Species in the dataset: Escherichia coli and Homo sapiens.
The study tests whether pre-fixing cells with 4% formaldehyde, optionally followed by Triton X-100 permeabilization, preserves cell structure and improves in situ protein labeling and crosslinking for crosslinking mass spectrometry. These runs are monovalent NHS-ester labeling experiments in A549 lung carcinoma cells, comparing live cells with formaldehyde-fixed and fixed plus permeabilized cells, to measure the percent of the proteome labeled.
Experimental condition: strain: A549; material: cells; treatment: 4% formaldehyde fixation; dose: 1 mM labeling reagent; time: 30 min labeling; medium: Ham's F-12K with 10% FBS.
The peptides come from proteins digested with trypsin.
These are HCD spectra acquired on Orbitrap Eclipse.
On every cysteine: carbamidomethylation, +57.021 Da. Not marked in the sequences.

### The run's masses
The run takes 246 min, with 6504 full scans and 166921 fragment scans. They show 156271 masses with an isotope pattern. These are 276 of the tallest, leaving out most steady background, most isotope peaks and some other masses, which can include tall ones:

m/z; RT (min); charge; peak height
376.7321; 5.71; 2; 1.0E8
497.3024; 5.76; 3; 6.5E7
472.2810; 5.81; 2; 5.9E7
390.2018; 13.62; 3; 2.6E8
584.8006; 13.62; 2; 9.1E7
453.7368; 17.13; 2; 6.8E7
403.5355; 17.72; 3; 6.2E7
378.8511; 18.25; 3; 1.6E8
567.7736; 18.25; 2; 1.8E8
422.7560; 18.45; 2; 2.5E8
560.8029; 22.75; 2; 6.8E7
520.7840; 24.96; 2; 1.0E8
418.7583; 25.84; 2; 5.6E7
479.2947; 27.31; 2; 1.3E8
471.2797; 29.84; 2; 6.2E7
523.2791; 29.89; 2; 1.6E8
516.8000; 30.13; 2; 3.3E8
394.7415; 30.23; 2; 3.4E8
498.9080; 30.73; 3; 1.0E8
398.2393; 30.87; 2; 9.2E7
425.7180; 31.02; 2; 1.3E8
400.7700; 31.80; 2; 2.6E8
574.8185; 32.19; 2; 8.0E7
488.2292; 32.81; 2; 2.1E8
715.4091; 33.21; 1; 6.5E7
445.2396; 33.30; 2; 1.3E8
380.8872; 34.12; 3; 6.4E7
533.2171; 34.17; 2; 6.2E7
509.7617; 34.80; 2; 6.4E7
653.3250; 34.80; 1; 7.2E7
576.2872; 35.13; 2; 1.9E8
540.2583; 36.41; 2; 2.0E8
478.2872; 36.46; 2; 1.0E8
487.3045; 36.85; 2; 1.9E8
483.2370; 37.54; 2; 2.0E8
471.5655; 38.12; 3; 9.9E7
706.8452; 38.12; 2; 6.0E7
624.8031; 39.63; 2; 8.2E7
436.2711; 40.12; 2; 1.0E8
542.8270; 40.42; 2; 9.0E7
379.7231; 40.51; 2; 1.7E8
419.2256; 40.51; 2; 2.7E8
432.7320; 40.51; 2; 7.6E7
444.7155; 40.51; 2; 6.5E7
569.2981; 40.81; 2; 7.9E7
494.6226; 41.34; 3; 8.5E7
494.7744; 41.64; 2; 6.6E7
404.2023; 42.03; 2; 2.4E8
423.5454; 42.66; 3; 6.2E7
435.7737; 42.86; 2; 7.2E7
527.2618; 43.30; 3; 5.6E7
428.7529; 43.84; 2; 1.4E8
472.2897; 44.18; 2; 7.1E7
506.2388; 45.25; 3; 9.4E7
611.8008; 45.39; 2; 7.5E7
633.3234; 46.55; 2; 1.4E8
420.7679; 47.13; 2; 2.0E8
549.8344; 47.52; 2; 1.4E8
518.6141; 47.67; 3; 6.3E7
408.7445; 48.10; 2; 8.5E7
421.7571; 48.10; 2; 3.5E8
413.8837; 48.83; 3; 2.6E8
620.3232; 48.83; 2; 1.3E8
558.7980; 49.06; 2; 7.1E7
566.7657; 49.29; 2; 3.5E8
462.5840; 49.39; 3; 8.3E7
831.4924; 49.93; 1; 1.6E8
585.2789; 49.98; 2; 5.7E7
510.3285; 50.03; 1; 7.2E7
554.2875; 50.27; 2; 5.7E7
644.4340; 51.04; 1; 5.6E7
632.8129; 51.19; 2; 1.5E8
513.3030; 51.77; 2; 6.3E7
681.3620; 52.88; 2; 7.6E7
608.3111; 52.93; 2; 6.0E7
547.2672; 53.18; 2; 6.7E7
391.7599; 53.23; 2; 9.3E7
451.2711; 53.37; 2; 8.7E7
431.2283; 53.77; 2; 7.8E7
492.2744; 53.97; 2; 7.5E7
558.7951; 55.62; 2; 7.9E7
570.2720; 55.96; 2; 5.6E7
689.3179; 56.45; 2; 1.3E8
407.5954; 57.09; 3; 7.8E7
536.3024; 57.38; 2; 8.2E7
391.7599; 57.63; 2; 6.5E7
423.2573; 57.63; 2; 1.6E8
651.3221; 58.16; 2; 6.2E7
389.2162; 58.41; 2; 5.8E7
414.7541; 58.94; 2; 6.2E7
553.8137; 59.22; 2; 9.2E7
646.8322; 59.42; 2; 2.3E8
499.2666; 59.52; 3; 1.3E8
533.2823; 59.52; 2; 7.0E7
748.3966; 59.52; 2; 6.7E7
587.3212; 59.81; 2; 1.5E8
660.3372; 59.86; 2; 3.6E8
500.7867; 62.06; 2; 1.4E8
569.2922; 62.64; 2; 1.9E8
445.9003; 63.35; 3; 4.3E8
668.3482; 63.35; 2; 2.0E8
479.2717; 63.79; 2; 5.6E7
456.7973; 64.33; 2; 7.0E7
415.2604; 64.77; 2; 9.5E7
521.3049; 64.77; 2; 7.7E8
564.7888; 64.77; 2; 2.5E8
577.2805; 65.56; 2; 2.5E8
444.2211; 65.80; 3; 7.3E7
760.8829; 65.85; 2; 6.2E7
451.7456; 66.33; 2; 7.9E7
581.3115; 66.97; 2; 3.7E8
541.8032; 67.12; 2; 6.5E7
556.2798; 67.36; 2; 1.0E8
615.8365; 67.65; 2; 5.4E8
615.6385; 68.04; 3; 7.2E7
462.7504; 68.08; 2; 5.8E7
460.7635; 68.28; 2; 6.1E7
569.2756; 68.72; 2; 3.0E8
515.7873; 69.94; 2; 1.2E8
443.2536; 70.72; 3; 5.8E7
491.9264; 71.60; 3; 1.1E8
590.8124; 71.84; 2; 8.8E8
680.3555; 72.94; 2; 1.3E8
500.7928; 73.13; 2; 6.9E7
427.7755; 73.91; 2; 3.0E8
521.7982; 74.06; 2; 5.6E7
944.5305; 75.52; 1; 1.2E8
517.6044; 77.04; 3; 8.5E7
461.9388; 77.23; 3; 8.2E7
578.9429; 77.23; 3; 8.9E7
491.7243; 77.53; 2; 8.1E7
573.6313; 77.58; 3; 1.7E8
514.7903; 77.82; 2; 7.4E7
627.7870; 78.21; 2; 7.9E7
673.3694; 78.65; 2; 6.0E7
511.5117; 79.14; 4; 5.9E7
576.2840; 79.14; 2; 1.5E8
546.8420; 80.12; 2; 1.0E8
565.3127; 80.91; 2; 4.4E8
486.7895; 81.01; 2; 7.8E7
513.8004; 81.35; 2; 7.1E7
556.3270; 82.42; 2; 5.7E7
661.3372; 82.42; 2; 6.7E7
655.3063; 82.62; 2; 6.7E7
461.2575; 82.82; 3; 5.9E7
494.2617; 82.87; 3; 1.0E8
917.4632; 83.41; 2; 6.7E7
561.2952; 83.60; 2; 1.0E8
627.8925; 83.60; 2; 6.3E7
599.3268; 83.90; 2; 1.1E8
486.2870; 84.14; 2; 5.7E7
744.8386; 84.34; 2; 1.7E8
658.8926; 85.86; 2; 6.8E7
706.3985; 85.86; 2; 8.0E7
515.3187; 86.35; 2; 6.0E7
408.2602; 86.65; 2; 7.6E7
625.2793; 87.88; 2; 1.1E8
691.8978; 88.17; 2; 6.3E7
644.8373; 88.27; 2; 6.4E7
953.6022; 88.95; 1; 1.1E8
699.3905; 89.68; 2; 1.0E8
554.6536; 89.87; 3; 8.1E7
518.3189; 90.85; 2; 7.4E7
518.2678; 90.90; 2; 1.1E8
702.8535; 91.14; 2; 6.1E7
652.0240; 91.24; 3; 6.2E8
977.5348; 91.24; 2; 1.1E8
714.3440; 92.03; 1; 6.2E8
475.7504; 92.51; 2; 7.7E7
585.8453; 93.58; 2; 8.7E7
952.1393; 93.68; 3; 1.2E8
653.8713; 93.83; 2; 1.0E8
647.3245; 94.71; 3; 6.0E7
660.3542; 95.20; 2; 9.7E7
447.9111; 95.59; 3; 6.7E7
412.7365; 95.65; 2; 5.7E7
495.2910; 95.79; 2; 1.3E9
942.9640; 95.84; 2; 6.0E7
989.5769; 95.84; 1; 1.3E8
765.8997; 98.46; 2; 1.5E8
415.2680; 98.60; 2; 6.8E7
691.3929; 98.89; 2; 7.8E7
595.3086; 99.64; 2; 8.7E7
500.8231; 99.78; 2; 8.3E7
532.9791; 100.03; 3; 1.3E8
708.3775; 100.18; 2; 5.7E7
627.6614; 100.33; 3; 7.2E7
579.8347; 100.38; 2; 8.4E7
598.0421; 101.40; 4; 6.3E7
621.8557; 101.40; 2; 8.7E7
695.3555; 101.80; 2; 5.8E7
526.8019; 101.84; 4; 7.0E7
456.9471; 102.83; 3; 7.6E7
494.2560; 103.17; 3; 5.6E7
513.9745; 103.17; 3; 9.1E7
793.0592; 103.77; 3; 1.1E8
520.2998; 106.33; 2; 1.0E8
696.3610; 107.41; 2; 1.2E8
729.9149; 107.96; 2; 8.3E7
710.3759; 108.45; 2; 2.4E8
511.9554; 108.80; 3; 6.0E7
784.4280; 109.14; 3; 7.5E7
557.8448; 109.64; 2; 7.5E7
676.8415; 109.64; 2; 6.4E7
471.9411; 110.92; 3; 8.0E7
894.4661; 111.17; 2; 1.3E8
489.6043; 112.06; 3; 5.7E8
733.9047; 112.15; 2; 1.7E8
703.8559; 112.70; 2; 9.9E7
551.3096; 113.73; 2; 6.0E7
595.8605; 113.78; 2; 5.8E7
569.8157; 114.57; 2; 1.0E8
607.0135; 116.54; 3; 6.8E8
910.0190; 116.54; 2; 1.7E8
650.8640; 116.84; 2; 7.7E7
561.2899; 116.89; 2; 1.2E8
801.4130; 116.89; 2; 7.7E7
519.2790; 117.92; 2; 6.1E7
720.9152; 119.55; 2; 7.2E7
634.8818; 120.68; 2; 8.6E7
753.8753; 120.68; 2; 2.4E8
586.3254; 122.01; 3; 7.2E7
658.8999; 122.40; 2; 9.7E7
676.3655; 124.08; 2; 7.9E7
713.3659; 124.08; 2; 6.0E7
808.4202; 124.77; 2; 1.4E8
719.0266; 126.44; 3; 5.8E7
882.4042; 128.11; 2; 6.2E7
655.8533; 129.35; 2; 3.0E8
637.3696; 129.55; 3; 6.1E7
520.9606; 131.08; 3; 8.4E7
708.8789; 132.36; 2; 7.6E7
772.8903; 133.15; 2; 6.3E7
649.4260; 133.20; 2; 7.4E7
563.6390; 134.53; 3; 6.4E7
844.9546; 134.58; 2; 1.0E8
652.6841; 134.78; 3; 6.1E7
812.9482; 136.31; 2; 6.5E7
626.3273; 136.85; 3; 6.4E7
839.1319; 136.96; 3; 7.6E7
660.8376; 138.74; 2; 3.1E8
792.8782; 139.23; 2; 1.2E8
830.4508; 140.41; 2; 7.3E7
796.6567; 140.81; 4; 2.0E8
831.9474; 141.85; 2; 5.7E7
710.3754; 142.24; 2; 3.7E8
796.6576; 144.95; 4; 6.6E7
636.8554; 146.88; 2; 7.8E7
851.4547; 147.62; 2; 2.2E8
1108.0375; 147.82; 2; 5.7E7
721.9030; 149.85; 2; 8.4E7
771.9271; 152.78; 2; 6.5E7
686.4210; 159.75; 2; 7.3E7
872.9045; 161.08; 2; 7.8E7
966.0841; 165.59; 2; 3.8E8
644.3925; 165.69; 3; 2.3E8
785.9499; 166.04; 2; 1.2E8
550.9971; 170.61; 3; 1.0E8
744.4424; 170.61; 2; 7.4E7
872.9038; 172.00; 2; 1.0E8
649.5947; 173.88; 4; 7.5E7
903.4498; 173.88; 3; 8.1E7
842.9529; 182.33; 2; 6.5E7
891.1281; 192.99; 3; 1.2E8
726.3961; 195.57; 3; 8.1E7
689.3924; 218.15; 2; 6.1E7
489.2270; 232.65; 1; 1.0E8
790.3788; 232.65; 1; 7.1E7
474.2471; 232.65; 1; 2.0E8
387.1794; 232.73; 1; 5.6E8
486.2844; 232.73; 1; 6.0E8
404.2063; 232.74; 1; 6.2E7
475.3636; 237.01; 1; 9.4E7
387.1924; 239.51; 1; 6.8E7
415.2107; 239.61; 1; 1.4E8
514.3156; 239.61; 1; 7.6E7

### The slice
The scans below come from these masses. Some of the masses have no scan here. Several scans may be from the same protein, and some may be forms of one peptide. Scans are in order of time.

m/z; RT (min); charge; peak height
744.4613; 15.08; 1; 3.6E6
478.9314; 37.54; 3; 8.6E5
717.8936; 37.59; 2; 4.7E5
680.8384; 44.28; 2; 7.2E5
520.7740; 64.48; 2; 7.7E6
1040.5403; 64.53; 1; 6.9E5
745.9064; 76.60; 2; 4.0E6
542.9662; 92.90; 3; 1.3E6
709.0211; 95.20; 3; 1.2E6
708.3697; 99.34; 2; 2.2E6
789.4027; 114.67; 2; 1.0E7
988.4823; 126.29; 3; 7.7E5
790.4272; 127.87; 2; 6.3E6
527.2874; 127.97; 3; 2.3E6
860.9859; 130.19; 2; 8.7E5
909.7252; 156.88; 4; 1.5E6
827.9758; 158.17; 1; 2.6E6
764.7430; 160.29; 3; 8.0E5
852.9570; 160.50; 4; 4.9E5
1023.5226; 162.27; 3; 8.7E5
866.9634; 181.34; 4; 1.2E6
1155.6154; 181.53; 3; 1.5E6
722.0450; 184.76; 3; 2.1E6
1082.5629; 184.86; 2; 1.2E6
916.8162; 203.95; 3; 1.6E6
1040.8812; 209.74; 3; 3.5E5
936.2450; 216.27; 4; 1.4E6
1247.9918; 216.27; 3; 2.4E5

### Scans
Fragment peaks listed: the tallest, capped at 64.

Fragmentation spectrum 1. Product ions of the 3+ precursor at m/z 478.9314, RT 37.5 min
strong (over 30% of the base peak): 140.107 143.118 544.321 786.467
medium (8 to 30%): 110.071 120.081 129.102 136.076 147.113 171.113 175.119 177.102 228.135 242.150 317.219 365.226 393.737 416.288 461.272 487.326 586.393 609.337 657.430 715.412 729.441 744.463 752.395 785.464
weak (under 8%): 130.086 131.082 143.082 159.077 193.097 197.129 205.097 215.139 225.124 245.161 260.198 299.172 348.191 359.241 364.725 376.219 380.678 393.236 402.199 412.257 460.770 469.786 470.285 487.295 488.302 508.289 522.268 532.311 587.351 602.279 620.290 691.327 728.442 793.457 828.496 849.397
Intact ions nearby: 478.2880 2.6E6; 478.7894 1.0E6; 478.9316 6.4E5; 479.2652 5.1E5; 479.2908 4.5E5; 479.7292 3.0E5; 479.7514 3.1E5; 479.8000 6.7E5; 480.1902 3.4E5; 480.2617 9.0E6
Explained peaks:
- y1-H2O, 129.102
- y1-NH3, 130.086
- y1, 147.113
- y2, 260.198
- b3-H2O, 299.172
- y3, 317.219
- b8-H2O++, 380.678
- y4, 416.288
- y5, 487.326
- y6, 586.393
- b6-H2O, 602.279
- b6, 620.290
- y7, 657.430
- b7, 691.327
- y8, 744.463
- b9, 849.397
Best candidate: TSKDTSASAVAVGLK
Posterior probability: 99%
Competing matches: -
Protein: Trifunctional enzyme subunit alpha, mitochondrial (HADHA, P40939)

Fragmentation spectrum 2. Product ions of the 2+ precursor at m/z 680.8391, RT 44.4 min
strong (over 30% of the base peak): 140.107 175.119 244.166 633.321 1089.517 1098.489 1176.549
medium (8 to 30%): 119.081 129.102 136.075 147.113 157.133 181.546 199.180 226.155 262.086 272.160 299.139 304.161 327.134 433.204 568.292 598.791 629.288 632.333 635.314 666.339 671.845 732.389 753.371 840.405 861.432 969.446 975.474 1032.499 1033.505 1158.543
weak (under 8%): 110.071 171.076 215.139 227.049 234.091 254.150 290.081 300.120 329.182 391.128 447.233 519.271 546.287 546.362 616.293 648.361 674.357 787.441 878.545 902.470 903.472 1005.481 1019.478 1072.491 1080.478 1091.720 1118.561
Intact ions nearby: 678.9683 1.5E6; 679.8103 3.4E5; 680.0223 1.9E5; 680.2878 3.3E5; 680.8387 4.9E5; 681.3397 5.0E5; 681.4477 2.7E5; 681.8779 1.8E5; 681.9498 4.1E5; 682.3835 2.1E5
Explained peaks:
- a1, 157.133
- y1, 175.119
- a2, 244.166
- b2-H2O, 254.150
- b2, 272.160
- y2, 304.161
- b3, 329.182
- y3, 433.204
- y4, 546.287
- y5-NH3, 616.293
- b6, 629.288
- y5, 633.321
- y6, 732.389
- y7, 861.432
- y8, 975.474
- y9, 1032.499
- y9 M+1, 1033.505
- y10-NH3, 1072.491
- y10, 1089.517
- y11-H2O, 1158.543
- y11, 1176.549
Best candidate: K[+56.0262]SGGNEVSIEER
Posterior probability: 65%
Competing matches: [+56.0262]-KSGGNEVSIEER [20%]
Same sequence; the site is what is uncertain.
Protein: WD repeat-containing protein 43 (WDR43, Q15061)

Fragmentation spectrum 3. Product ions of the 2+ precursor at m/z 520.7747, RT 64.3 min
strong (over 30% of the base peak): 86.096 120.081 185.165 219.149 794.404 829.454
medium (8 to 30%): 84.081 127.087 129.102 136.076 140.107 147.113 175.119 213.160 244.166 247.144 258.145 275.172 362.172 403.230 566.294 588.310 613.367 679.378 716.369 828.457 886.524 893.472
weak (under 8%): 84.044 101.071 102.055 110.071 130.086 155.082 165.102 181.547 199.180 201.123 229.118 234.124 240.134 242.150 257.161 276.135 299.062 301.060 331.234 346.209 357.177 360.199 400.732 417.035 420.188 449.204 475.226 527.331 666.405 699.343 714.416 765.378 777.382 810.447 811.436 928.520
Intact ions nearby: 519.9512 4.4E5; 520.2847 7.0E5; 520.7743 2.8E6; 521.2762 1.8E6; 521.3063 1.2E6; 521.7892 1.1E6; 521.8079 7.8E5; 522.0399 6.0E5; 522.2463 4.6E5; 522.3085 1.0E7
Explained peaks:
- immonium Q-NH3, 84.044
- immonium K-NH3, 84.081
- immonium L/I, 86.096
- immonium Q, 101.071
- immonium F, 120.081
- y1-H2O, 129.102
- y1-NH3, 130.086
- immonium Y, 136.076
- y1, 147.113
- int DL-CO, 201.123
- a2, 219.149
- int DL, 229.118
- b2, 247.144
- y2-H2O, 257.161
- y2-NH3, 258.145
- y2, 275.172
- y3, 346.209
- b3, 362.172
- y4, 403.230
- int YGAQ, 420.188
- int DLYG, 449.204
- y5, 566.294
- y6, 679.378
- y7-NH3, 777.382
- y7, 794.404
- y8, 893.472
Best candidate: FVDLYGAQK
Posterior probability: 99%
Competing matches: -
Protein: Trifunctional enzyme subunit alpha, mitochondrial (HADHA, P40939)
Probable second peptide in the scan: IVLQIDNAR/2 at m/z 521.31, with y1 175.119, b2 213.160, y3 360.199, y4 475.226, y5 588.310, y6 716.369, y7 829.454, y8 928.520

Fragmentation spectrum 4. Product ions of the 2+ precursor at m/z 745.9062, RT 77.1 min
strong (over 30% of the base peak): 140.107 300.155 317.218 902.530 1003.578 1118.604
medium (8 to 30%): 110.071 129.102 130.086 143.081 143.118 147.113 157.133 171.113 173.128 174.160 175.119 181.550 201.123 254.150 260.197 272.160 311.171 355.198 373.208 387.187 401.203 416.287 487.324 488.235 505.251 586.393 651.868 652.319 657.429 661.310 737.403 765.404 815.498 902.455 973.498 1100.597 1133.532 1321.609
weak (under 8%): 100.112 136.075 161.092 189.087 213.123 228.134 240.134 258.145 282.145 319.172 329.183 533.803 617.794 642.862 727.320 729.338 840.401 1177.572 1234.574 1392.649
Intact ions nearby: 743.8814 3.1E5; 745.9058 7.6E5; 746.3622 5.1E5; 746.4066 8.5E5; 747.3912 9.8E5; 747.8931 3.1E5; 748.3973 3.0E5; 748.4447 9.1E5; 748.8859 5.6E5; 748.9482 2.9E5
Relative to scan 1, this peptide measures about 56.03 Da heavier. The peaks in common include that scan's y1, y2, y3, y4, y5, y6 and y7.
Explained peaks:
- y1-H2O, 129.102
- y1-NH3, 130.086
- int AV-CO, 143.118
- y1, 147.113
- a2, 161.092
- int AV, 171.113
- b2, 189.087
- int AVG, 228.134
- int SAV-H2O, 240.134
- int SK[+56.0262]-H2O, 254.150
- int SAV, 258.145
- y2, 260.197
- int SK[+56.0262], 272.160
- int K[+56.0262]D, 300.155
- y3, 317.218
- int ASAV, 329.183
- b3-H2O, 355.198
- b3, 373.208
- int SK[+56.0262]D, 387.187
- int K[+56.0262]DT, 401.203
- y4, 416.287
- y5, 487.324
- b4, 488.235
- y6, 586.393
- y13-H2O++, 642.862
- y13++, 651.868
- y7, 657.429
- b7-H2O, 729.338
- y9, 815.498
- y10, 902.530
- y11, 1003.578
- y12-H2O, 1100.597
- y12, 1118.604
Best candidate: TSK[+56.0262]DTSASAVAVGLK
Posterior probability: 90%
Competing matches: -
Protein: Trifunctional enzyme subunit alpha, mitochondrial (HADHA, P40939)

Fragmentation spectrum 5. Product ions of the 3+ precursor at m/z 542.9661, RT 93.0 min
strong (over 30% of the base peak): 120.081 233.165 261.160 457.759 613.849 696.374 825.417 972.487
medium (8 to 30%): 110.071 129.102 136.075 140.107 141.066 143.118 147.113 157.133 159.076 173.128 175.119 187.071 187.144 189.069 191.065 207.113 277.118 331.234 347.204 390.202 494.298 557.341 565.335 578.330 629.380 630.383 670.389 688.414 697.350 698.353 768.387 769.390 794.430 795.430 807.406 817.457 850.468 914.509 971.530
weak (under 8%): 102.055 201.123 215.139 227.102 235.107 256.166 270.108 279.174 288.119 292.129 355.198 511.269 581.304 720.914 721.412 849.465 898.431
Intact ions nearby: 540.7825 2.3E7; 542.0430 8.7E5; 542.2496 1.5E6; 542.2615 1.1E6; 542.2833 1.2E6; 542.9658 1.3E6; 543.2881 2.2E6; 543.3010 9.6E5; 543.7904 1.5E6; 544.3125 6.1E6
Explained peaks:
- immonium E, 102.055
- immonium H, 110.071
- immonium F, 120.081
- y1-H2O, 129.102
- y1, 147.113
- a2, 159.076
- b2, 187.071
- b3-H2O, 270.108
- b3, 288.119
- y8++, 578.330
- y9++, 613.849
- y10++, 670.389
- y11++, 720.914
- y11++ M+1, 721.412
- y7, 971.530
Best candidate: ADTIAK[+56.0262]NELHK[+56.0262]FK
Posterior probability: 70%
Competing matches: other [30%]
Protein: Septin-11 (SEPTIN11, Q9NVA2), if the peptide is right

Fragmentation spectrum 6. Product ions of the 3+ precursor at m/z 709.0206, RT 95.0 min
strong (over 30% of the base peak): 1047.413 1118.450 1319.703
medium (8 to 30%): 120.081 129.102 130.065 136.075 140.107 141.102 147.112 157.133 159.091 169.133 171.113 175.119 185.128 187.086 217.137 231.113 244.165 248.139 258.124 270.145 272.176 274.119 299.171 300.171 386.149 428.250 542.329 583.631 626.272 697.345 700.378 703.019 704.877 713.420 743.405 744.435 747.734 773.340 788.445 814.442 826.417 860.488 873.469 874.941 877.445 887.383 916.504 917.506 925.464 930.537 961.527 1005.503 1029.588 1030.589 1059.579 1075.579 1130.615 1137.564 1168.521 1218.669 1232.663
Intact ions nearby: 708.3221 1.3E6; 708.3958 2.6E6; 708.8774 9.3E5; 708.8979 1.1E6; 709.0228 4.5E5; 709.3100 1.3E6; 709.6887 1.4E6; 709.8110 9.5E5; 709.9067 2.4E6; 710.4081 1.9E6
Explained peaks:
- immonium F, 120.081
- y1-H2O, 129.102
- y1, 147.112
- a2, 248.139
- b2-H2O, 258.124
- y3-NH3, 428.250
- y4, 542.329
- y15+++, 583.631
- precursor-H2O+++, 703.019
- y6, 743.405
- y7, 814.442
- y14++, 826.417
- y15++, 874.941
- y16++, 925.464
- y10, 1137.564
Best candidate: QFTPCQLLADHANSPNK[+56.0262]K
Posterior probability: 40%
Competing matches: other [60%]
Protein: Trifunctional enzyme subunit alpha, mitochondrial (HADHA, P40939), if the peptide is right

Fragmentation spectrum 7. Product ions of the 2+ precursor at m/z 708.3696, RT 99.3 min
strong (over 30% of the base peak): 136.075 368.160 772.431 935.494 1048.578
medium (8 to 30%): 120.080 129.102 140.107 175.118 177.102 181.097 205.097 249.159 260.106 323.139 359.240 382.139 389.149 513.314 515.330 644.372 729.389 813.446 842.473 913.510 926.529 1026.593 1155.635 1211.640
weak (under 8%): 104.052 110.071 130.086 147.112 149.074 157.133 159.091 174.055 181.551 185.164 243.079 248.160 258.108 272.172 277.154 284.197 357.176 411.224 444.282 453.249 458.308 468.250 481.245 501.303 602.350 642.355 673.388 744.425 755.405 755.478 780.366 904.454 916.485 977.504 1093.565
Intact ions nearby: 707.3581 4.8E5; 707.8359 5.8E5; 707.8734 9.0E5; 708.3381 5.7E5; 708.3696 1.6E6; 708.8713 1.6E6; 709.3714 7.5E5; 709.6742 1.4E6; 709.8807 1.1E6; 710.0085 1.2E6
Explained peaks:
- immonium F, 120.080
- immonium Y, 136.075
- y1, 175.118
- a2, 177.102
- b2, 205.097
- int YI-CO, 249.159
- int QE, 258.108
- int YI, 277.154
- int VK[+56.0262], 284.197
- y2, 359.240
- b3, 368.160
- a4, 453.249
- y3, 458.308
- y7++, 468.250
- b4, 481.245
- y4, 515.330
- y5, 644.372
- y6-NH3, 755.405
- y6, 772.431
- y7, 935.494
- y8, 1048.578
- y9, 1211.640
Best candidate: GFYIYQEGVK[+56.0262]R
Posterior probability: 90%
Competing matches: -
Protein: Trifunctional enzyme subunit alpha, mitochondrial (HADHA, P40939)

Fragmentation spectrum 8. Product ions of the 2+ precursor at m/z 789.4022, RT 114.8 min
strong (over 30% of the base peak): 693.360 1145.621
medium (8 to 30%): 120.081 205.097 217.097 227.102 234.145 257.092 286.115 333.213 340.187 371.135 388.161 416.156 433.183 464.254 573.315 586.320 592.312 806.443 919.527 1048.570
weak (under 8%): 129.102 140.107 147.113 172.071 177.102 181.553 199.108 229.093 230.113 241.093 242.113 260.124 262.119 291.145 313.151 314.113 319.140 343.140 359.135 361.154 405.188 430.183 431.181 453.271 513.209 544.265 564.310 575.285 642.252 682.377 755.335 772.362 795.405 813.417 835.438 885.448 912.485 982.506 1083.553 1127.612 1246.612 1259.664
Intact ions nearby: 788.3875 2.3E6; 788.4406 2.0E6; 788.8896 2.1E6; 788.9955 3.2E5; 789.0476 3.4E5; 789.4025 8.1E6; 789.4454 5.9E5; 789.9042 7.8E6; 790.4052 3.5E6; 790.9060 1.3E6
Explained peaks:
- immonium F, 120.081
- y1-H2O, 129.102
- y1, 147.113
- int GN, 172.071
- a2, 177.102
- int PE-CO, 199.108
- b2, 205.097
- int PE, 227.102
- int GGN, 229.093
- int TQ, 230.113
- y2, 234.145
- b3, 262.119
- int GGGN, 286.115
- a4, 291.145
- b4, 319.140
- y3, 333.213
- int PEL, 340.187
- int TQM, 361.154
- a5, 405.188
- b5-NH3, 416.156
- b5, 433.183
- int PELL, 453.271
- y4, 464.254
- b6-NH3, 513.209
- y10-H2O++, 564.310
- y10++, 573.315
- y5-NH3, 575.285
- y5, 592.312
- b7-NH3, 642.252
- int PELLTQ, 682.377
- y6, 693.360
- b8-NH3, 755.335
- b8, 772.362
- y7, 806.443
- b9, 885.448
- y8, 919.527
- y9, 1048.570
- y10-H2O, 1127.612
- y10, 1145.621
- y11, 1259.664
Best candidate: FGGGNPELLTQMVSK
Posterior probability: 99%
Competing matches: -
Protein: Trifunctional enzyme subunit alpha, mitochondrial (HADHA, P40939)

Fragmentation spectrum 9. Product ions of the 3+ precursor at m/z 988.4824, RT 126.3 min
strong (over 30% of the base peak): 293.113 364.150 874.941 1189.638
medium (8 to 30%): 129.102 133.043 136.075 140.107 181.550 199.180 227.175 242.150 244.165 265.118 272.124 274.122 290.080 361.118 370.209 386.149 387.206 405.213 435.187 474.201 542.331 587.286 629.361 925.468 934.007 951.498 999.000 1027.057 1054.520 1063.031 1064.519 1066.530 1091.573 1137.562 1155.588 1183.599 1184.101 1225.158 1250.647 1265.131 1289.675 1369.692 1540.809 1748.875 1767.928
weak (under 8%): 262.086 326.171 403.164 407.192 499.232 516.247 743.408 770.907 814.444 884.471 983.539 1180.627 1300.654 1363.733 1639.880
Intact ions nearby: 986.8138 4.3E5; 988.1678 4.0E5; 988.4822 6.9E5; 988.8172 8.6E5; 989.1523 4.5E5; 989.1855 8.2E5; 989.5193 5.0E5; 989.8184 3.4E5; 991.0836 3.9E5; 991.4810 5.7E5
Explained peaks:
- y1-H2O, 129.102
- immonium C(cam), 133.043
- immonium Y, 136.075
- a2, 265.118
- int EAA, 272.124
- b2, 293.113
- b3, 364.150
- int GK[+56.0262]Q, 370.209
- int PCQ, 386.149
- int YGK[+56.0262], 405.213
- a4, 407.192
- b4, 435.187
- int PCQL, 499.232
- y4, 542.331
- y5, 629.361
- y6, 743.408
- y7, 814.444
- y15++, 874.941
- y16++, 925.468
- y8, 951.498
- y17++, 999.000
- y18-NH3++, 1054.520
- y18++, 1063.031
- y9, 1066.530
- y10, 1137.562
- y20++, 1183.599
- y20++ M+1, 1184.101
- y11, 1250.647
- y21++, 1265.131
- y22++, 1300.654
- y12, 1363.733
- y15, 1748.875
Best candidate: YEAAYGK[+56.0262]QFTPCQLLADHANSPNK[+56.0262]K
Posterior probability: 85%
Competing matches: other [15%]
Protein: Trifunctional enzyme subunit alpha, mitochondrial (HADHA, P40939)

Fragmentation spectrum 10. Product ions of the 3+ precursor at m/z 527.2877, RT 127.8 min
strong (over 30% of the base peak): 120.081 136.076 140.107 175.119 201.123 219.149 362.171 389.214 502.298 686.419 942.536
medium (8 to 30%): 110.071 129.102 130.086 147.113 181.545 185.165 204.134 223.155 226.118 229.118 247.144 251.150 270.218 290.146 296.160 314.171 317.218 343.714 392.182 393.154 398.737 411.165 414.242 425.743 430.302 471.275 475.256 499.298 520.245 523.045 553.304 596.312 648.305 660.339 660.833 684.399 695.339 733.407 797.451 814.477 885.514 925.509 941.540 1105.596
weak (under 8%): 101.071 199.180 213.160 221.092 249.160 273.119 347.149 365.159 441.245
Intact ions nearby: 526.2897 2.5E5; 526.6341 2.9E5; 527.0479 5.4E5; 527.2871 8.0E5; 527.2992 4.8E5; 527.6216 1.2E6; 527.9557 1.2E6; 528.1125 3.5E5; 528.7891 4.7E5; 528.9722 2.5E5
Compared with scan 3, this peptide measures about 539.31 Da heavier. Shared peaks include that scan's b2 and b3. Shifted by that mass: that scan's y1 to 686.419 (y5 here), y2 to 814.477 (y6 here), y3 to 885.514 (y7 here), y4 to 942.536 (y8 here), y5 to 1105.596 (y9 here).
Explained peaks:
- immonium Q, 101.071
- immonium F, 120.081
- immonium Y, 136.076
- y1, 175.119
- int IV-CO, 185.165
- int DL-CO, 201.123
- int IV, 213.160
- a2, 219.149
- int YG, 221.092
- int DL, 229.118
- b2, 247.144
- y2-NH3, 273.119
- y2, 290.146
- y5++, 343.714
- b3, 362.171
- y3, 389.214
- int DLY, 392.182
- y6-H2O++, 398.737
- int GAQK[+56.0262], 441.245
- b4, 475.256
- y4, 502.298
- y9++, 553.304
- y5, 686.419
- b6, 695.339
- y6-NH3, 797.451
- y6, 814.477
- y7, 885.514
- y8-NH3, 925.509
- y8, 942.536
- y9, 1105.596
Best candidate: FVDLYGAQK[+56.0262]IVDR
Posterior probability: 90%
Competing matches: -
Protein: Trifunctional enzyme subunit alpha, mitochondrial (HADHA, P40939)

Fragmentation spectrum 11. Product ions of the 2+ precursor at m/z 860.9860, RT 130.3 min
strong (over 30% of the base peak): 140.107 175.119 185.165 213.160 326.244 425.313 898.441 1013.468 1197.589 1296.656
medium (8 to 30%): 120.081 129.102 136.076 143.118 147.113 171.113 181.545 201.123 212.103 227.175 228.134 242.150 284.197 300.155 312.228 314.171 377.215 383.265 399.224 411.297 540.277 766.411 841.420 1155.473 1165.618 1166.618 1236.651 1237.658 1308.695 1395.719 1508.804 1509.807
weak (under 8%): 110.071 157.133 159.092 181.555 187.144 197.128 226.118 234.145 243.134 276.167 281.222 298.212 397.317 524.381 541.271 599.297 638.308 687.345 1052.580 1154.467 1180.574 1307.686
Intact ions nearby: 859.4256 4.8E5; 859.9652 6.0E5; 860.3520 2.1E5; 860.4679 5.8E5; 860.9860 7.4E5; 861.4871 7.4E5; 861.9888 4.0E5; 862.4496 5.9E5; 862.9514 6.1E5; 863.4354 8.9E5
Explained peaks:
- immonium F, 120.081
- immonium Y, 136.076
- y1, 175.119
- a2, 185.165
- int GPG, 212.103
- b2, 213.160
- int II, 227.175
- y2, 276.167
- int VK[+56.0262], 284.197
- int K[+56.0262]D, 300.155
- int IVV, 312.228
- b3, 326.244
- y3, 377.215
- int VVK[+56.0262], 383.265
- a4, 397.317
- int VK[+56.0262]D, 399.224
- b4, 425.313
- b5, 524.381
- y4, 540.277
- y10++, 599.297
- y5, 687.345
- y7, 841.420
- y8, 898.441
- y9, 1013.468
- y10, 1197.589
- y11, 1296.656
- y12, 1395.719
- y13, 1508.804
- y13 M+1, 1509.807
Best candidate: VIIVVK[+56.0262]DGPGFYTTR
Posterior probability: 90%
Competing matches: -
Protein: Trifunctional enzyme subunit alpha, mitochondrial (HADHA, P40939)

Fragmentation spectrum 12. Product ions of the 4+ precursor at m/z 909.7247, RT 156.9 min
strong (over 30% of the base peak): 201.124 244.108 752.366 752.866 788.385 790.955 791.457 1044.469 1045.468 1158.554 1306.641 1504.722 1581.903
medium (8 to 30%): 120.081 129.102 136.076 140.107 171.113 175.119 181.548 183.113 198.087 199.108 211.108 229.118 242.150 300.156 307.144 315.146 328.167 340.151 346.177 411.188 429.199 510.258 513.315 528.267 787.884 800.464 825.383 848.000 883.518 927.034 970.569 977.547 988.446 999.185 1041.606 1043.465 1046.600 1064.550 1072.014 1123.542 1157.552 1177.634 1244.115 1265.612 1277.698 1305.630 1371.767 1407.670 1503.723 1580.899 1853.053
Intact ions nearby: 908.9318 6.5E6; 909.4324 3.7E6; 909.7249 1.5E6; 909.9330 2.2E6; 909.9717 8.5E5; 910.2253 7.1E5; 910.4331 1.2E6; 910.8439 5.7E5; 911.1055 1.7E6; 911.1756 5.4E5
Explained peaks:
- immonium F, 120.081
- y1-H2O, 129.102
- a2, 201.124
- b2-H2O, 211.108
- b2, 229.118
- b3-H2O, 340.151
- b4-H2O, 411.188
- b4, 429.199
- b5-H2O, 510.258
- b5, 528.267
- y14++, 790.955
- y14++ M+1, 791.457
- y6, 800.464
- y8, 970.569
- y9, 1041.606
- y22-H2O++, 1177.634
- y14, 1580.899
- y14 M+1, 1581.903
Best candidate: EVEAVIPDHCIFASNTSALPISEIAAVSK[+56.0262]RPEK picked at isotope +1
Posterior probability: 40%
Competing matches: other [60%]
Protein: Trifunctional enzyme subunit alpha, mitochondrial (HADHA, P40939), if the peptide is right

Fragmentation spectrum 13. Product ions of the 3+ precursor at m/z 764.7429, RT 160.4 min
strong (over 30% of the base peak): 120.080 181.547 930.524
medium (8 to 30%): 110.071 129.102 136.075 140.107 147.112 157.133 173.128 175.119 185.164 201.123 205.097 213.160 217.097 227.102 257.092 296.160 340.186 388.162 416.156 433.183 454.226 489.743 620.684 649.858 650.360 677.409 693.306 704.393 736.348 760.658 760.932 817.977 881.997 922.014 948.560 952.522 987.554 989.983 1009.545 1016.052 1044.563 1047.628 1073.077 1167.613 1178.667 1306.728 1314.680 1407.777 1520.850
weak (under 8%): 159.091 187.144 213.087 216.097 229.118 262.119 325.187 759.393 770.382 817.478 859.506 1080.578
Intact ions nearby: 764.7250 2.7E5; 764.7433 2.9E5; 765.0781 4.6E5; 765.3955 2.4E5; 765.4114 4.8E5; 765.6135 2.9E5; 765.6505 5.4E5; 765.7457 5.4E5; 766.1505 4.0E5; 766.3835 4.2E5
Against scan 8, the neutral mass is about 714.42 Da heavier. The peaks in common include that scan's b2, b3, b5 and y1. Moved by the same mass: that scan's y2 to 948.560 (y8 here), y3 to 1047.628 (y9 here), y4 to 1178.667 (y10 here), y5 to 1306.728 (y11 here), y6 to 1407.777 (y12 here).
Explained peaks:
- immonium F, 120.080
- y1-H2O, 129.102
- y1, 147.112
- b2, 205.097
- int PE, 227.102
- b3, 262.119
- int PEL, 340.186
- b5-NH3, 416.156
- b5, 433.183
- int NPEL, 454.226
- y6, 677.409
- y12++, 704.393
- y13++, 760.932
- y14++, 817.478
- y14++ M+1, 817.977
- y15++, 881.997
- y16-NH3++, 922.014
- y16++, 930.524
- y8, 948.560
- y18++, 1016.052
- y19++, 1044.563
- y9, 1047.628
- y20++, 1073.077
- y10, 1178.667
- y11, 1306.728
- y12, 1407.777
- y13, 1520.850
Best candidate: FGGGNPELLTQMVSK[+56.0262]GFLGRK
Posterior probability: 85%
Competing matches: other [15%]
Protein: Trifunctional enzyme subunit alpha, mitochondrial (HADHA, P40939)

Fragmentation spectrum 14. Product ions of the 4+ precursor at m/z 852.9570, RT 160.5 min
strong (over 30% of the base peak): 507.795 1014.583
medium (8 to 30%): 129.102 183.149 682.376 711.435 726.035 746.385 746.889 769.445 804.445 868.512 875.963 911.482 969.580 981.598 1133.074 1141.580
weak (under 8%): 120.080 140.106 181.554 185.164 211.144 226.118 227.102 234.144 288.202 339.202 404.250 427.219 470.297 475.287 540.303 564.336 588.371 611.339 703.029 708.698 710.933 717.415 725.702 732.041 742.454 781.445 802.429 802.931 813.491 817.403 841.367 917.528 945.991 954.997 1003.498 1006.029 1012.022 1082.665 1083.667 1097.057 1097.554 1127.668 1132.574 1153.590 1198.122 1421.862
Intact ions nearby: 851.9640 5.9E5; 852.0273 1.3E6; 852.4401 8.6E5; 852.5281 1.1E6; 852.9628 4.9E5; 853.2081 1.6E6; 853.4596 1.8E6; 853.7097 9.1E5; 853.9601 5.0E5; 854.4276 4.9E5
Explained peaks:
- immonium F, 120.080
- y1-H2O, 129.102
- int IP-CO, 183.149
- a2, 185.164
- int IP, 211.144
- y2, 234.144
- y4, 404.250
- int PISE, 427.219
- b4, 470.297
- y5, 475.287
- y10++, 507.795
- int PISEI, 540.303
- y11++, 564.336
- y6, 588.371
- int PISEIA, 611.339
- b19+++, 708.698
- y7, 717.415
- b7, 769.445
- b14++, 802.429
- b14++ M+1, 802.931
- y8, 804.445
- b8, 868.512
- b15++, 875.963
- b16++, 911.482
- y9, 917.528
- b17-H2O++, 945.991
- b17++, 954.997
- b9, 981.598
- b18-NH3++, 1003.498
- b18++, 1012.022
- y10, 1014.583
- b20-H2O++, 1097.057
- b20-NH3++, 1097.554
- y11, 1127.668
- b21-H2O++, 1132.574
- b21-NH3++, 1133.074
- b21++, 1141.580
- b22++, 1198.122
Best candidate: VLKEVEAVIPDHCIFASNTSALPISEIAAVSK
Posterior probability: 99%
Competing matches: -
Protein: Trifunctional enzyme subunit alpha, mitochondrial (HADHA, P40939)

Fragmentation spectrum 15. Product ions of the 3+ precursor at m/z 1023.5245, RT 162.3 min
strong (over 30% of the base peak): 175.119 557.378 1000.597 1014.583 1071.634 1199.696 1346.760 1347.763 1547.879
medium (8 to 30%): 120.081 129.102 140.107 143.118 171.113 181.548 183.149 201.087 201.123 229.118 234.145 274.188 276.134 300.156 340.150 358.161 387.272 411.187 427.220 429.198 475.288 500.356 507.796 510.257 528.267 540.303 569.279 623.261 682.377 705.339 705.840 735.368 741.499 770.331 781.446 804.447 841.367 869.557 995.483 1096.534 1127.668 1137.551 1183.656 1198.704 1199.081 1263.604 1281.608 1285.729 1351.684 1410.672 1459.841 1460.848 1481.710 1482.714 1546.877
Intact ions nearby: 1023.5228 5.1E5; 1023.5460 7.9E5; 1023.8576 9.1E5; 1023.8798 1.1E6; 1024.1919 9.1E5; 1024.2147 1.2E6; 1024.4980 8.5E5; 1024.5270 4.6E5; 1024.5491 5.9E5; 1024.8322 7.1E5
Relative to scan 14, this peptide measures about 340.25 Da lighter. The peaks in common include that scan's y2, y5, y8, y10, y10++ and y11. Moved by the same mass, divided by the ion's charge: that scan's b7 to 429.198 (b4 here), b8 to 528.267 (b5 here), b15++ to 705.840 (b12++ here).
Explained peaks:
- immonium F, 120.081
- y1-H2O, 129.102
- a2, 201.123
- b2, 229.118
- y2, 234.145
- int VEA, 300.156
- b3-H2O, 340.150
- b3, 358.161
- b4-H2O, 411.187
- int PISE, 427.220
- b4, 429.198
- y5, 475.288
- y10++, 507.796
- b5-H2O, 510.257
- b5, 528.267
- int PISEI, 540.303
- int PDHCI, 623.261
- b12++, 705.840
- int PDHCIF, 770.331
- y8, 804.447
- y10, 1014.583
- y11, 1127.668
- y12, 1198.704
- b11, 1263.604
- y13, 1285.729
- b12, 1410.672
- b13, 1481.710
- b13 M+1, 1482.714
Best candidate: EVEAVIPDHCIFASNTSALPISEIAAVSK
Posterior probability: 99%
Competing matches: -
Protein: Trifunctional enzyme subunit alpha, mitochondrial (HADHA, P40939)

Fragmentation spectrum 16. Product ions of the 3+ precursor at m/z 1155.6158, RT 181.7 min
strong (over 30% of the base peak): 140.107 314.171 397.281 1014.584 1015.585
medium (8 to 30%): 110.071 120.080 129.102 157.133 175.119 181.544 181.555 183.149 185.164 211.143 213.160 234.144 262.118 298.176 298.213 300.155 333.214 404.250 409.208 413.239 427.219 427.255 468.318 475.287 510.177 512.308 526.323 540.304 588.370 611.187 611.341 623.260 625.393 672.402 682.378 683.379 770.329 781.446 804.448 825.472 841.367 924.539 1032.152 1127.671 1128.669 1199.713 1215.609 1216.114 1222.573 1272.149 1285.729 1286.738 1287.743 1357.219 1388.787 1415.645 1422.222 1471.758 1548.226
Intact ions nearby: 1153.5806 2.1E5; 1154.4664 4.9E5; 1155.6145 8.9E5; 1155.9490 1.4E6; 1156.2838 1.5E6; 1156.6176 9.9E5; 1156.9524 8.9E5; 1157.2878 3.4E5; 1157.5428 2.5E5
Explained peaks:
- immonium H, 110.071
- immonium F, 120.080
- y1-H2O, 129.102
- a2, 185.164
- b2, 213.160
- y2, 234.144
- int PIS, 298.176
- int VEA, 300.155
- int EIA, 314.171
- y3, 333.214
- b3, 397.281
- y4, 404.250
- b7++, 413.239
- int PISE, 427.219
- int LK[+56.0262]E, 427.255
- y5, 475.287
- int PDHC, 510.177
- b4, 526.323
- int PISEI, 540.304
- y6, 588.370
- int PISEIA, 611.341
- int PDHCI, 623.260
- b5, 625.393
- int PDHCIF, 770.329
- y8, 804.448
- b7, 825.472
- b8, 924.539
- y10, 1014.584
- y10 M+1, 1015.585
- y11, 1127.671
- y11 M+1, 1128.669
- y13, 1285.729
- y13 M+1, 1286.738
- y13 M+2, 1287.743
Best candidate: VLK[+56.0262]EVEAVIPDHCIFASNTSALPISEIAAVSK
Posterior probability: 40%
Competing matches: other [60%]
Protein: Trifunctional enzyme subunit alpha, mitochondrial (HADHA, P40939), if the peptide is right

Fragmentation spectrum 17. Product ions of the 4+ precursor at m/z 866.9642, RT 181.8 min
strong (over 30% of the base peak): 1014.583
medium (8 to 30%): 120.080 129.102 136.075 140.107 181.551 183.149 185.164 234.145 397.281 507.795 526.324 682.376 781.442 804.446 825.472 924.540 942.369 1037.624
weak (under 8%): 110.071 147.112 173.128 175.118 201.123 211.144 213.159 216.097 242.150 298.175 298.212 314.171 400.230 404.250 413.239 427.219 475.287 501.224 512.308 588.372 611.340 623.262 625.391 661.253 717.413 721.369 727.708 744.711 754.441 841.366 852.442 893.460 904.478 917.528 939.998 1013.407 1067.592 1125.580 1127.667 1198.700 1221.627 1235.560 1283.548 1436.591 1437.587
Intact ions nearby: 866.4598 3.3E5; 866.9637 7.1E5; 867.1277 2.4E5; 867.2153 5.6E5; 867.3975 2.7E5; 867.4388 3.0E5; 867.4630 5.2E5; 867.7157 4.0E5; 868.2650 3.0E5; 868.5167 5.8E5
Compared with scan 14, the neutral mass is about 56.03 Da heavier. The peaks in common include that scan's y5, y6, y7, y8, y9, y10, y10++ and y11. Shifted by that mass: that scan's b4 to 526.324, b7 to 825.472, b8 to 924.540, b9 to 1037.624.
Explained peaks:
- immonium H, 110.071
- immonium F, 120.080
- y1-H2O, 129.102
- y1, 147.112
- int IS-CO, 173.128
- int IP-CO, 183.149
- a2, 185.164
- int IS, 201.123
- int IP, 211.144
- b2, 213.159
- int NT, 216.097
- y2, 234.145
- int AAV, 242.150
- int PIS, 298.175
- int LK[+56.0262], 298.212
- int K[+56.0262]E, 314.171
- b3, 397.281
- y4, 404.250
- b7++, 413.239
- int PISE, 427.219
- y5, 475.287
- y10++, 507.795
- b4, 526.324
- y6, 588.372
- int PISEIA, 611.340
- int PDHCI, 623.262
- b5, 625.391
- y7, 717.413
- b6, 754.441
- y8, 804.446
- b7, 825.472
- y26+++, 904.478
- y9, 917.528
- b8, 924.540
- y10, 1014.583
- b9, 1037.624
- y11, 1127.667
- y12, 1198.700
Best candidate: VLK[+56.0262]EVEAVIPDHCIFASNTSALPISEIAAVSK
Posterior probability: 90%
Competing matches: -
Protein: Trifunctional enzyme subunit alpha, mitochondrial (HADHA, P40939)

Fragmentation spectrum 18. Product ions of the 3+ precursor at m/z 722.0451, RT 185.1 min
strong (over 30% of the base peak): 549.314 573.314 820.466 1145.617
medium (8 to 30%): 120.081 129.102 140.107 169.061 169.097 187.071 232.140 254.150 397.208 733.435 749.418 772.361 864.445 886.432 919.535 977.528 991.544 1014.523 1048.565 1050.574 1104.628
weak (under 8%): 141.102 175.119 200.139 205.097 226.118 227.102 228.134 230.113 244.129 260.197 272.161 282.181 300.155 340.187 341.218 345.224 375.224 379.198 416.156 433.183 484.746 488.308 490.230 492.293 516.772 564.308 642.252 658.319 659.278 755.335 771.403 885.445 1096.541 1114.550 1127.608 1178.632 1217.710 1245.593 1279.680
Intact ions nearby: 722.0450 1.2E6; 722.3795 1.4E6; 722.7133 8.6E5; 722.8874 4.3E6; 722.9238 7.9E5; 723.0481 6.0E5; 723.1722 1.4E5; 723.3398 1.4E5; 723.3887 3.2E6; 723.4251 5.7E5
Compared with scan 13, this peptide measures about 128.09 Da lighter. The peaks in common include that scan's b2 and b5. Moved by the same mass: that scan's y6 to 549.314 (y5 here), y8 to 820.466 (y7 here), y9 to 919.535 (y8 here), y10 to 1050.574 (y9 here), y11 to 1178.632 (y10 here).
Explained peaks:
- immonium F, 120.081
- y1, 175.119
- b2, 205.097
- y2, 232.140
- int PEL, 340.187
- y3, 345.224
- b5-NH3, 416.156
- b5, 433.183
- y4, 492.293
- y5, 549.314
- b7-NH3, 642.252
- b7, 659.278
- y6, 733.435
- b8-NH3, 755.335
- b8, 772.361
- y7, 820.466
- b9, 885.445
- y8, 919.535
- y9, 1050.574
- b11-H2O, 1096.541
- b11, 1114.550
- y10, 1178.632
- b12, 1245.593
- y11, 1279.680
Best candidate: FGGGNPELLTQMVSK[+56.0262]GFLGR
Posterior probability: 90%
Competing matches: -
Protein: Trifunctional enzyme subunit alpha, mitochondrial (HADHA, P40939)

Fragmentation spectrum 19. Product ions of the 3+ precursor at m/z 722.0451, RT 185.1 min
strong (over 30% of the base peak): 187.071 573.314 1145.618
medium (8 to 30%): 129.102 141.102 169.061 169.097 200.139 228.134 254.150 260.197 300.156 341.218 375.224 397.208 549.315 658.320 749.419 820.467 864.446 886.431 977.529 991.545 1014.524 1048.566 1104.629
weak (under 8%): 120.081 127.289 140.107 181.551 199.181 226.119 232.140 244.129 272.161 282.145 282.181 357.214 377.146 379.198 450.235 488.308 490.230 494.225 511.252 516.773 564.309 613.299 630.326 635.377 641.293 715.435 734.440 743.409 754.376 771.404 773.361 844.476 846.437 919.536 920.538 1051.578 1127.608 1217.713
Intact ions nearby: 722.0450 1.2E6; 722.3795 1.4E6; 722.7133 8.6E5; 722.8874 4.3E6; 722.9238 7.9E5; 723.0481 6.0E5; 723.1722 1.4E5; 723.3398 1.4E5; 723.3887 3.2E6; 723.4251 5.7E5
Explained peaks:
- immonium F, 120.081
- y2, 232.140
- y5, 549.315
- y7, 820.467
- y8, 919.536
Best candidate: FGGGNPELLTQMVSK[+56.0262]GFLGR
Posterior probability: 25%
Competing matches: other [75%]
Protein: Trifunctional enzyme subunit alpha, mitochondrial (HADHA, P40939), if the peptide is right

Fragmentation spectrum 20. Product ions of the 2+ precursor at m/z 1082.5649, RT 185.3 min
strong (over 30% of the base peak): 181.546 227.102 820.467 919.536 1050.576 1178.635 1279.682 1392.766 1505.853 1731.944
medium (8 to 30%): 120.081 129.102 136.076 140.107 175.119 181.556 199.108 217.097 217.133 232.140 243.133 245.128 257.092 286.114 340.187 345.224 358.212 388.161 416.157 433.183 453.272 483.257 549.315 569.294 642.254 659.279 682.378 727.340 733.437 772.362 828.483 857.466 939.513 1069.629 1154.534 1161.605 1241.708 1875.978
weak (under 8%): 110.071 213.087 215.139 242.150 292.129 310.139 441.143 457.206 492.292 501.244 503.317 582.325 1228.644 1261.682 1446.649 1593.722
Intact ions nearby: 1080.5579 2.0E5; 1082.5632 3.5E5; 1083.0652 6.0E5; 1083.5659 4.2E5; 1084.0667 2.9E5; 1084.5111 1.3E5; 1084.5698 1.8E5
Same neutral mass as scan 18, at another charge and at about the same time. Shared peaks include scan 18's y4, y5, y6, y7, y8, y9, y10 and y11.
Explained peaks:
- immonium F, 120.081
- y1, 175.119
- int PE-CO, 199.108
- int LT, 215.139
- int PE, 227.102
- y2, 232.140
- int K[+56.0262]G, 242.150
- int EL, 243.133
- int GGGN, 286.114
- int PEL, 340.187
- y3, 345.224
- b5-NH3, 416.157
- b5, 433.183
- int PELL, 453.272
- y4, 492.292
- y5, 549.315
- b7-NH3, 642.254
- b7, 659.279
- int PELLTQ, 682.378
- y6, 733.437
- b8, 772.362
- y7, 820.467
- y15-H2O++, 857.466
- y8, 919.536
- y9, 1050.576
- y10-NH3, 1161.605
- y10, 1178.635
- y11-H2O, 1261.682
- y11, 1279.682
- y12, 1392.766
- y13, 1505.853
- y15, 1731.944
Best candidate: FGGGNPELLTQMVSK[+56.0262]GFLGR
Posterior probability: 90%
Competing matches: -
Protein: Trifunctional enzyme subunit alpha, mitochondrial (HADHA, P40939)

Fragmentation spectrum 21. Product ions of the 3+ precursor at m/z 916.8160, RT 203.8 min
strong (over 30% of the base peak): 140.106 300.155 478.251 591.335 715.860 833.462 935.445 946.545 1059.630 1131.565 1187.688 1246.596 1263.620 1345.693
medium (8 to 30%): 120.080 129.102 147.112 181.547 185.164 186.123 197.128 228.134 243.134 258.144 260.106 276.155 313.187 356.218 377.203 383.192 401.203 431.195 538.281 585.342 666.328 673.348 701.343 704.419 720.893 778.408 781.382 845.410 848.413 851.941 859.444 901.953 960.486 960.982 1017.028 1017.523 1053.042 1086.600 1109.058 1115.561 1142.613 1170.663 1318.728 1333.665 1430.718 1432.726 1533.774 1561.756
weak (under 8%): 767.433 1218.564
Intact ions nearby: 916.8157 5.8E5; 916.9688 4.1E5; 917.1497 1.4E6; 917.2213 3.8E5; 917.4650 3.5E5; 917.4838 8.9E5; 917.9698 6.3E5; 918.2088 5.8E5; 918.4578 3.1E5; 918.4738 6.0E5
Explained peaks:
- immonium F, 120.080
- y1-H2O, 129.102
- y1, 147.112
- a2, 185.164
- int PV, 197.128
- int LE, 243.134
- y2-H2O, 258.144
- int MQ, 260.106
- y2, 276.155
- int DK[+56.0262], 300.155
- int LLE, 356.218
- y3, 377.203
- int DK[+56.0262]M, 431.195
- y4, 478.251
- b5, 538.281
- y10-H2O++, 585.342
- y5, 591.335
- a6, 673.348
- b6, 701.343
- y6, 704.419
- b12++, 715.860
- b13++, 781.382
- y7, 833.462
- b14++, 845.410
- b7, 848.413
- b15++, 901.953
- b8, 935.445
- y8, 946.545
- y9, 1059.630
- b10, 1131.565
- y10-NH3, 1170.663
- y10, 1187.688
- b11, 1246.596
- y11, 1318.728
- b12, 1430.718
- b13, 1561.756
Best candidate: VIGMHYFSPVDK[+56.0262]MQLLEIITTEK
Posterior probability: 90%
Competing matches: -
Protein: Trifunctional enzyme subunit alpha, mitochondrial (HADHA, P40939)

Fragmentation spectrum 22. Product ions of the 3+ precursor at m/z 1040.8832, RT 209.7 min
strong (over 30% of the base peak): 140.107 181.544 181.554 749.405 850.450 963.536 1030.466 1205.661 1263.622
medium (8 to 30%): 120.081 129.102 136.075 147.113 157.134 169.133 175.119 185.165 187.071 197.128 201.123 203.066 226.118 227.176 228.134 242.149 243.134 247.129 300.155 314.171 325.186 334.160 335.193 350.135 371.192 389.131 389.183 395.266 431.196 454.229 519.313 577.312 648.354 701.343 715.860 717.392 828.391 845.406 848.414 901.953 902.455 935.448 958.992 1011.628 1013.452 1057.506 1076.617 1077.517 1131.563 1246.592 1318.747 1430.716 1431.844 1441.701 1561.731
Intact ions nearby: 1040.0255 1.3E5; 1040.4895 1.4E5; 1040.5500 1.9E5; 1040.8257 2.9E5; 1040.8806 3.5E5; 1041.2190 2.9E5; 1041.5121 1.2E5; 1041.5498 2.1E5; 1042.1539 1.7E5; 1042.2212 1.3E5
Relative to scan 21, the neutral mass is about 372.20 Da heavier. The peaks in common include scan 21's b8, b10, b11, b12, b12++, b14++, b15++ and y1. Moved by the same mass: that scan's y2 to 648.354 (y5 here), y3 to 749.405 (y6 here), y4 to 850.450 (y7 here), y5 to 963.536 (y8 here), y6 to 1076.617 (y9 here).
Explained peaks:
- immonium F, 120.081
- y1-H2O, 129.102
- immonium Y, 136.075
- y1, 147.113
- int PV-CO, 169.133
- a2, 185.165
- int PV, 197.128
- int LL, 227.176
- int QL, 242.149
- int LE, 243.134
- int DK[+56.0262], 300.155
- int EK[+56.0262], 314.171
- y3, 335.193
- int DK[+56.0262]M, 431.196
- y4, 519.313
- y5, 648.354
- b6, 701.343
- b12++, 715.860
- y6, 749.405
- b14++, 845.406
- b7, 848.414
- y7, 850.450
- b15++, 901.953
- b15++ M+1, 902.455
- b8, 935.448
- y8, 963.536
- y9, 1076.617
- b10, 1131.563
- y10, 1205.661
- b11, 1246.592
- y11, 1318.747
- b12, 1430.716
Best candidate: VIGMHYFSPVDK[+56.0262]MQLLEIITTEK[+56.0262]TSK
Posterior probability: 90%
Competing matches: -
Protein: Trifunctional enzyme subunit alpha, mitochondrial (HADHA, P40939)

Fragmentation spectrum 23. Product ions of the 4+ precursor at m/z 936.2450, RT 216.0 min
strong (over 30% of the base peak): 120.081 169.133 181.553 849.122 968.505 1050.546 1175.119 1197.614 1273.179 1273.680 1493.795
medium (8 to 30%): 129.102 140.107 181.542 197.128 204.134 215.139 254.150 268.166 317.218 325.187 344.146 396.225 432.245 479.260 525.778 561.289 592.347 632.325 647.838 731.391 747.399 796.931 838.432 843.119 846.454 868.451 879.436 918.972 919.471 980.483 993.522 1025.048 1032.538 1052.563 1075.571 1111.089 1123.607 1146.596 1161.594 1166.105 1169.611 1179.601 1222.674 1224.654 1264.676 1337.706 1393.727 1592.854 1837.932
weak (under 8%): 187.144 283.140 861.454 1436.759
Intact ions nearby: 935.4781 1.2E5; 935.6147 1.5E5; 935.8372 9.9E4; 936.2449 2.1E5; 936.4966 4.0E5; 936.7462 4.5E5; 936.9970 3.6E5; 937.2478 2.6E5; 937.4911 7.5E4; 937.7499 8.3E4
Explained peaks:
- immonium F, 120.081
- y1-H2O, 129.102
- int PV-CO, 169.133
- int LT-CO, 187.144
- int PV, 197.128
- y2, 204.134
- int LT, 215.139
- int PVG, 254.150
- y3, 317.218
- int PVGA, 325.187
- int VDE, 344.146
- int PVGAA, 396.225
- y4, 432.245
- b10++, 525.778
- y5, 561.289
- y6, 632.325
- b12++, 647.838
- y7, 731.391
- y14++, 747.399
- b17-H2O++, 838.432
- b8, 846.454
- y25+++, 849.122
- y16++, 861.454
- y8, 868.451
- y17++, 918.972
- y17++ M+1, 919.471
- y18++, 968.505
- b9, 993.522
- y19++, 1025.048
- b10-H2O, 1032.538
- b10, 1050.546
- y9, 1052.563
- y21++, 1111.089
- y10, 1123.607
- y22++, 1146.596
- y23-H2O++, 1166.105
- y23++, 1175.119
- b11-H2O, 1179.601
- b11, 1197.614
- y11, 1222.674
- y24++, 1224.654
- y25-NH3++, 1264.676
- y25++, 1273.179
- y25++ M+1, 1273.680
- y12, 1337.706
- b13, 1393.727
- y13, 1436.759
- y14, 1493.795
Best candidate: KLDSLTTSFGFPVGAATLVDEVGVDVAK[+56.0262]HVAEDLGK
Posterior probability: 90%
Competing matches: -
Protein: Trifunctional enzyme subunit alpha, mitochondrial (HADHA, P40939)

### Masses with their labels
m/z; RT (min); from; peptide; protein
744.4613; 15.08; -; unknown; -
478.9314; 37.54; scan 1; TSKDTSASAVAVGLK; HADHA
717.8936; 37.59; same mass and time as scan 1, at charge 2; TSKDTSASAVAVGLK; HADHA
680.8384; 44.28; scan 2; K[+56.0262]SGGNEVSIEER (site uncertain); WDR43
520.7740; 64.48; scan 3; FVDLYGAQK; HADHA
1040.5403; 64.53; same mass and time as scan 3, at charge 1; FVDLYGAQK; HADHA
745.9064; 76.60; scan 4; TSK[+56.0262]DTSASAVAVGLK; HADHA
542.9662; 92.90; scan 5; ADTIAK[+56.0262]NELHK[+56.0262]FK (uncertain); SEPTIN11, if the peptide is right
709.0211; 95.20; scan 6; QFTPCQLLADHANSPNK[+56.0262]K (only a guess); HADHA, if the peptide is right
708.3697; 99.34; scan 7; GFYIYQEGVK[+56.0262]R; HADHA
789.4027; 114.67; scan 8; FGGGNPELLTQMVSK; HADHA
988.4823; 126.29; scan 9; YEAAYGK[+56.0262]QFTPCQLLADHANSPNK[+56.0262]K; HADHA
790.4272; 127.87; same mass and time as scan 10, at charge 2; FVDLYGAQK[+56.0262]IVDR; HADHA
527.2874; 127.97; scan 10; FVDLYGAQK[+56.0262]IVDR; HADHA
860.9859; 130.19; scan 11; VIIVVK[+56.0262]DGPGFYTTR; HADHA
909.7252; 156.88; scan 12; EVEAVIPDHCIFASNTSALPISEIAAVSK[+56.0262]RPEK picked at isotope +1 (only a guess); HADHA, if the peptide is right
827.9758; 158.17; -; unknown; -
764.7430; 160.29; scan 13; FGGGNPELLTQMVSK[+56.0262]GFLGRK; HADHA
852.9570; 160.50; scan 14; VLKEVEAVIPDHCIFASNTSALPISEIAAVSK; HADHA
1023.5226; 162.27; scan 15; EVEAVIPDHCIFASNTSALPISEIAAVSK; HADHA
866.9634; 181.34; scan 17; VLK[+56.0262]EVEAVIPDHCIFASNTSALPISEIAAVSK; HADHA
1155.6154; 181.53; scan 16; VLK[+56.0262]EVEAVIPDHCIFASNTSALPISEIAAVSK (only a guess); HADHA, if the peptide is right
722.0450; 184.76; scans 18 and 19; FGGGNPELLTQMVSK[+56.0262]GFLGR; HADHA
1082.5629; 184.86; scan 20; FGGGNPELLTQMVSK[+56.0262]GFLGR; HADHA
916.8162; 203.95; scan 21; VIGMHYFSPVDK[+56.0262]MQLLEIITTEK; HADHA
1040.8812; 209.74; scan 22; VIGMHYFSPVDK[+56.0262]MQLLEIITTEK[+56.0262]TSK; HADHA
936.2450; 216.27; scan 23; KLDSLTTSFGFPVGAATLVDEVGVDVAK[+56.0262]HVAEDLGK; HADHA
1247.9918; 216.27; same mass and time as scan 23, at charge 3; KLDSLTTSFGFPVGAATLVDEVGVDVAK[+56.0262]HVAEDLGK; HADHA

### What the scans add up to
- Scans 1, 3, 4, 7, 8, 9, 10, 11, 13, 14, 15, 17, 18, 20, 21, 22 and 23: 14 peptides of Trifunctional enzyme subunit alpha, mitochondrial (HADHA, P40939). These scans cover residues 458-489, 494-531, 535-549, 570-605, 611-631, 635-645, 720-732 and 736-760 of its 763 residues. Scans 6, 12, 16 and 19 may belong here too.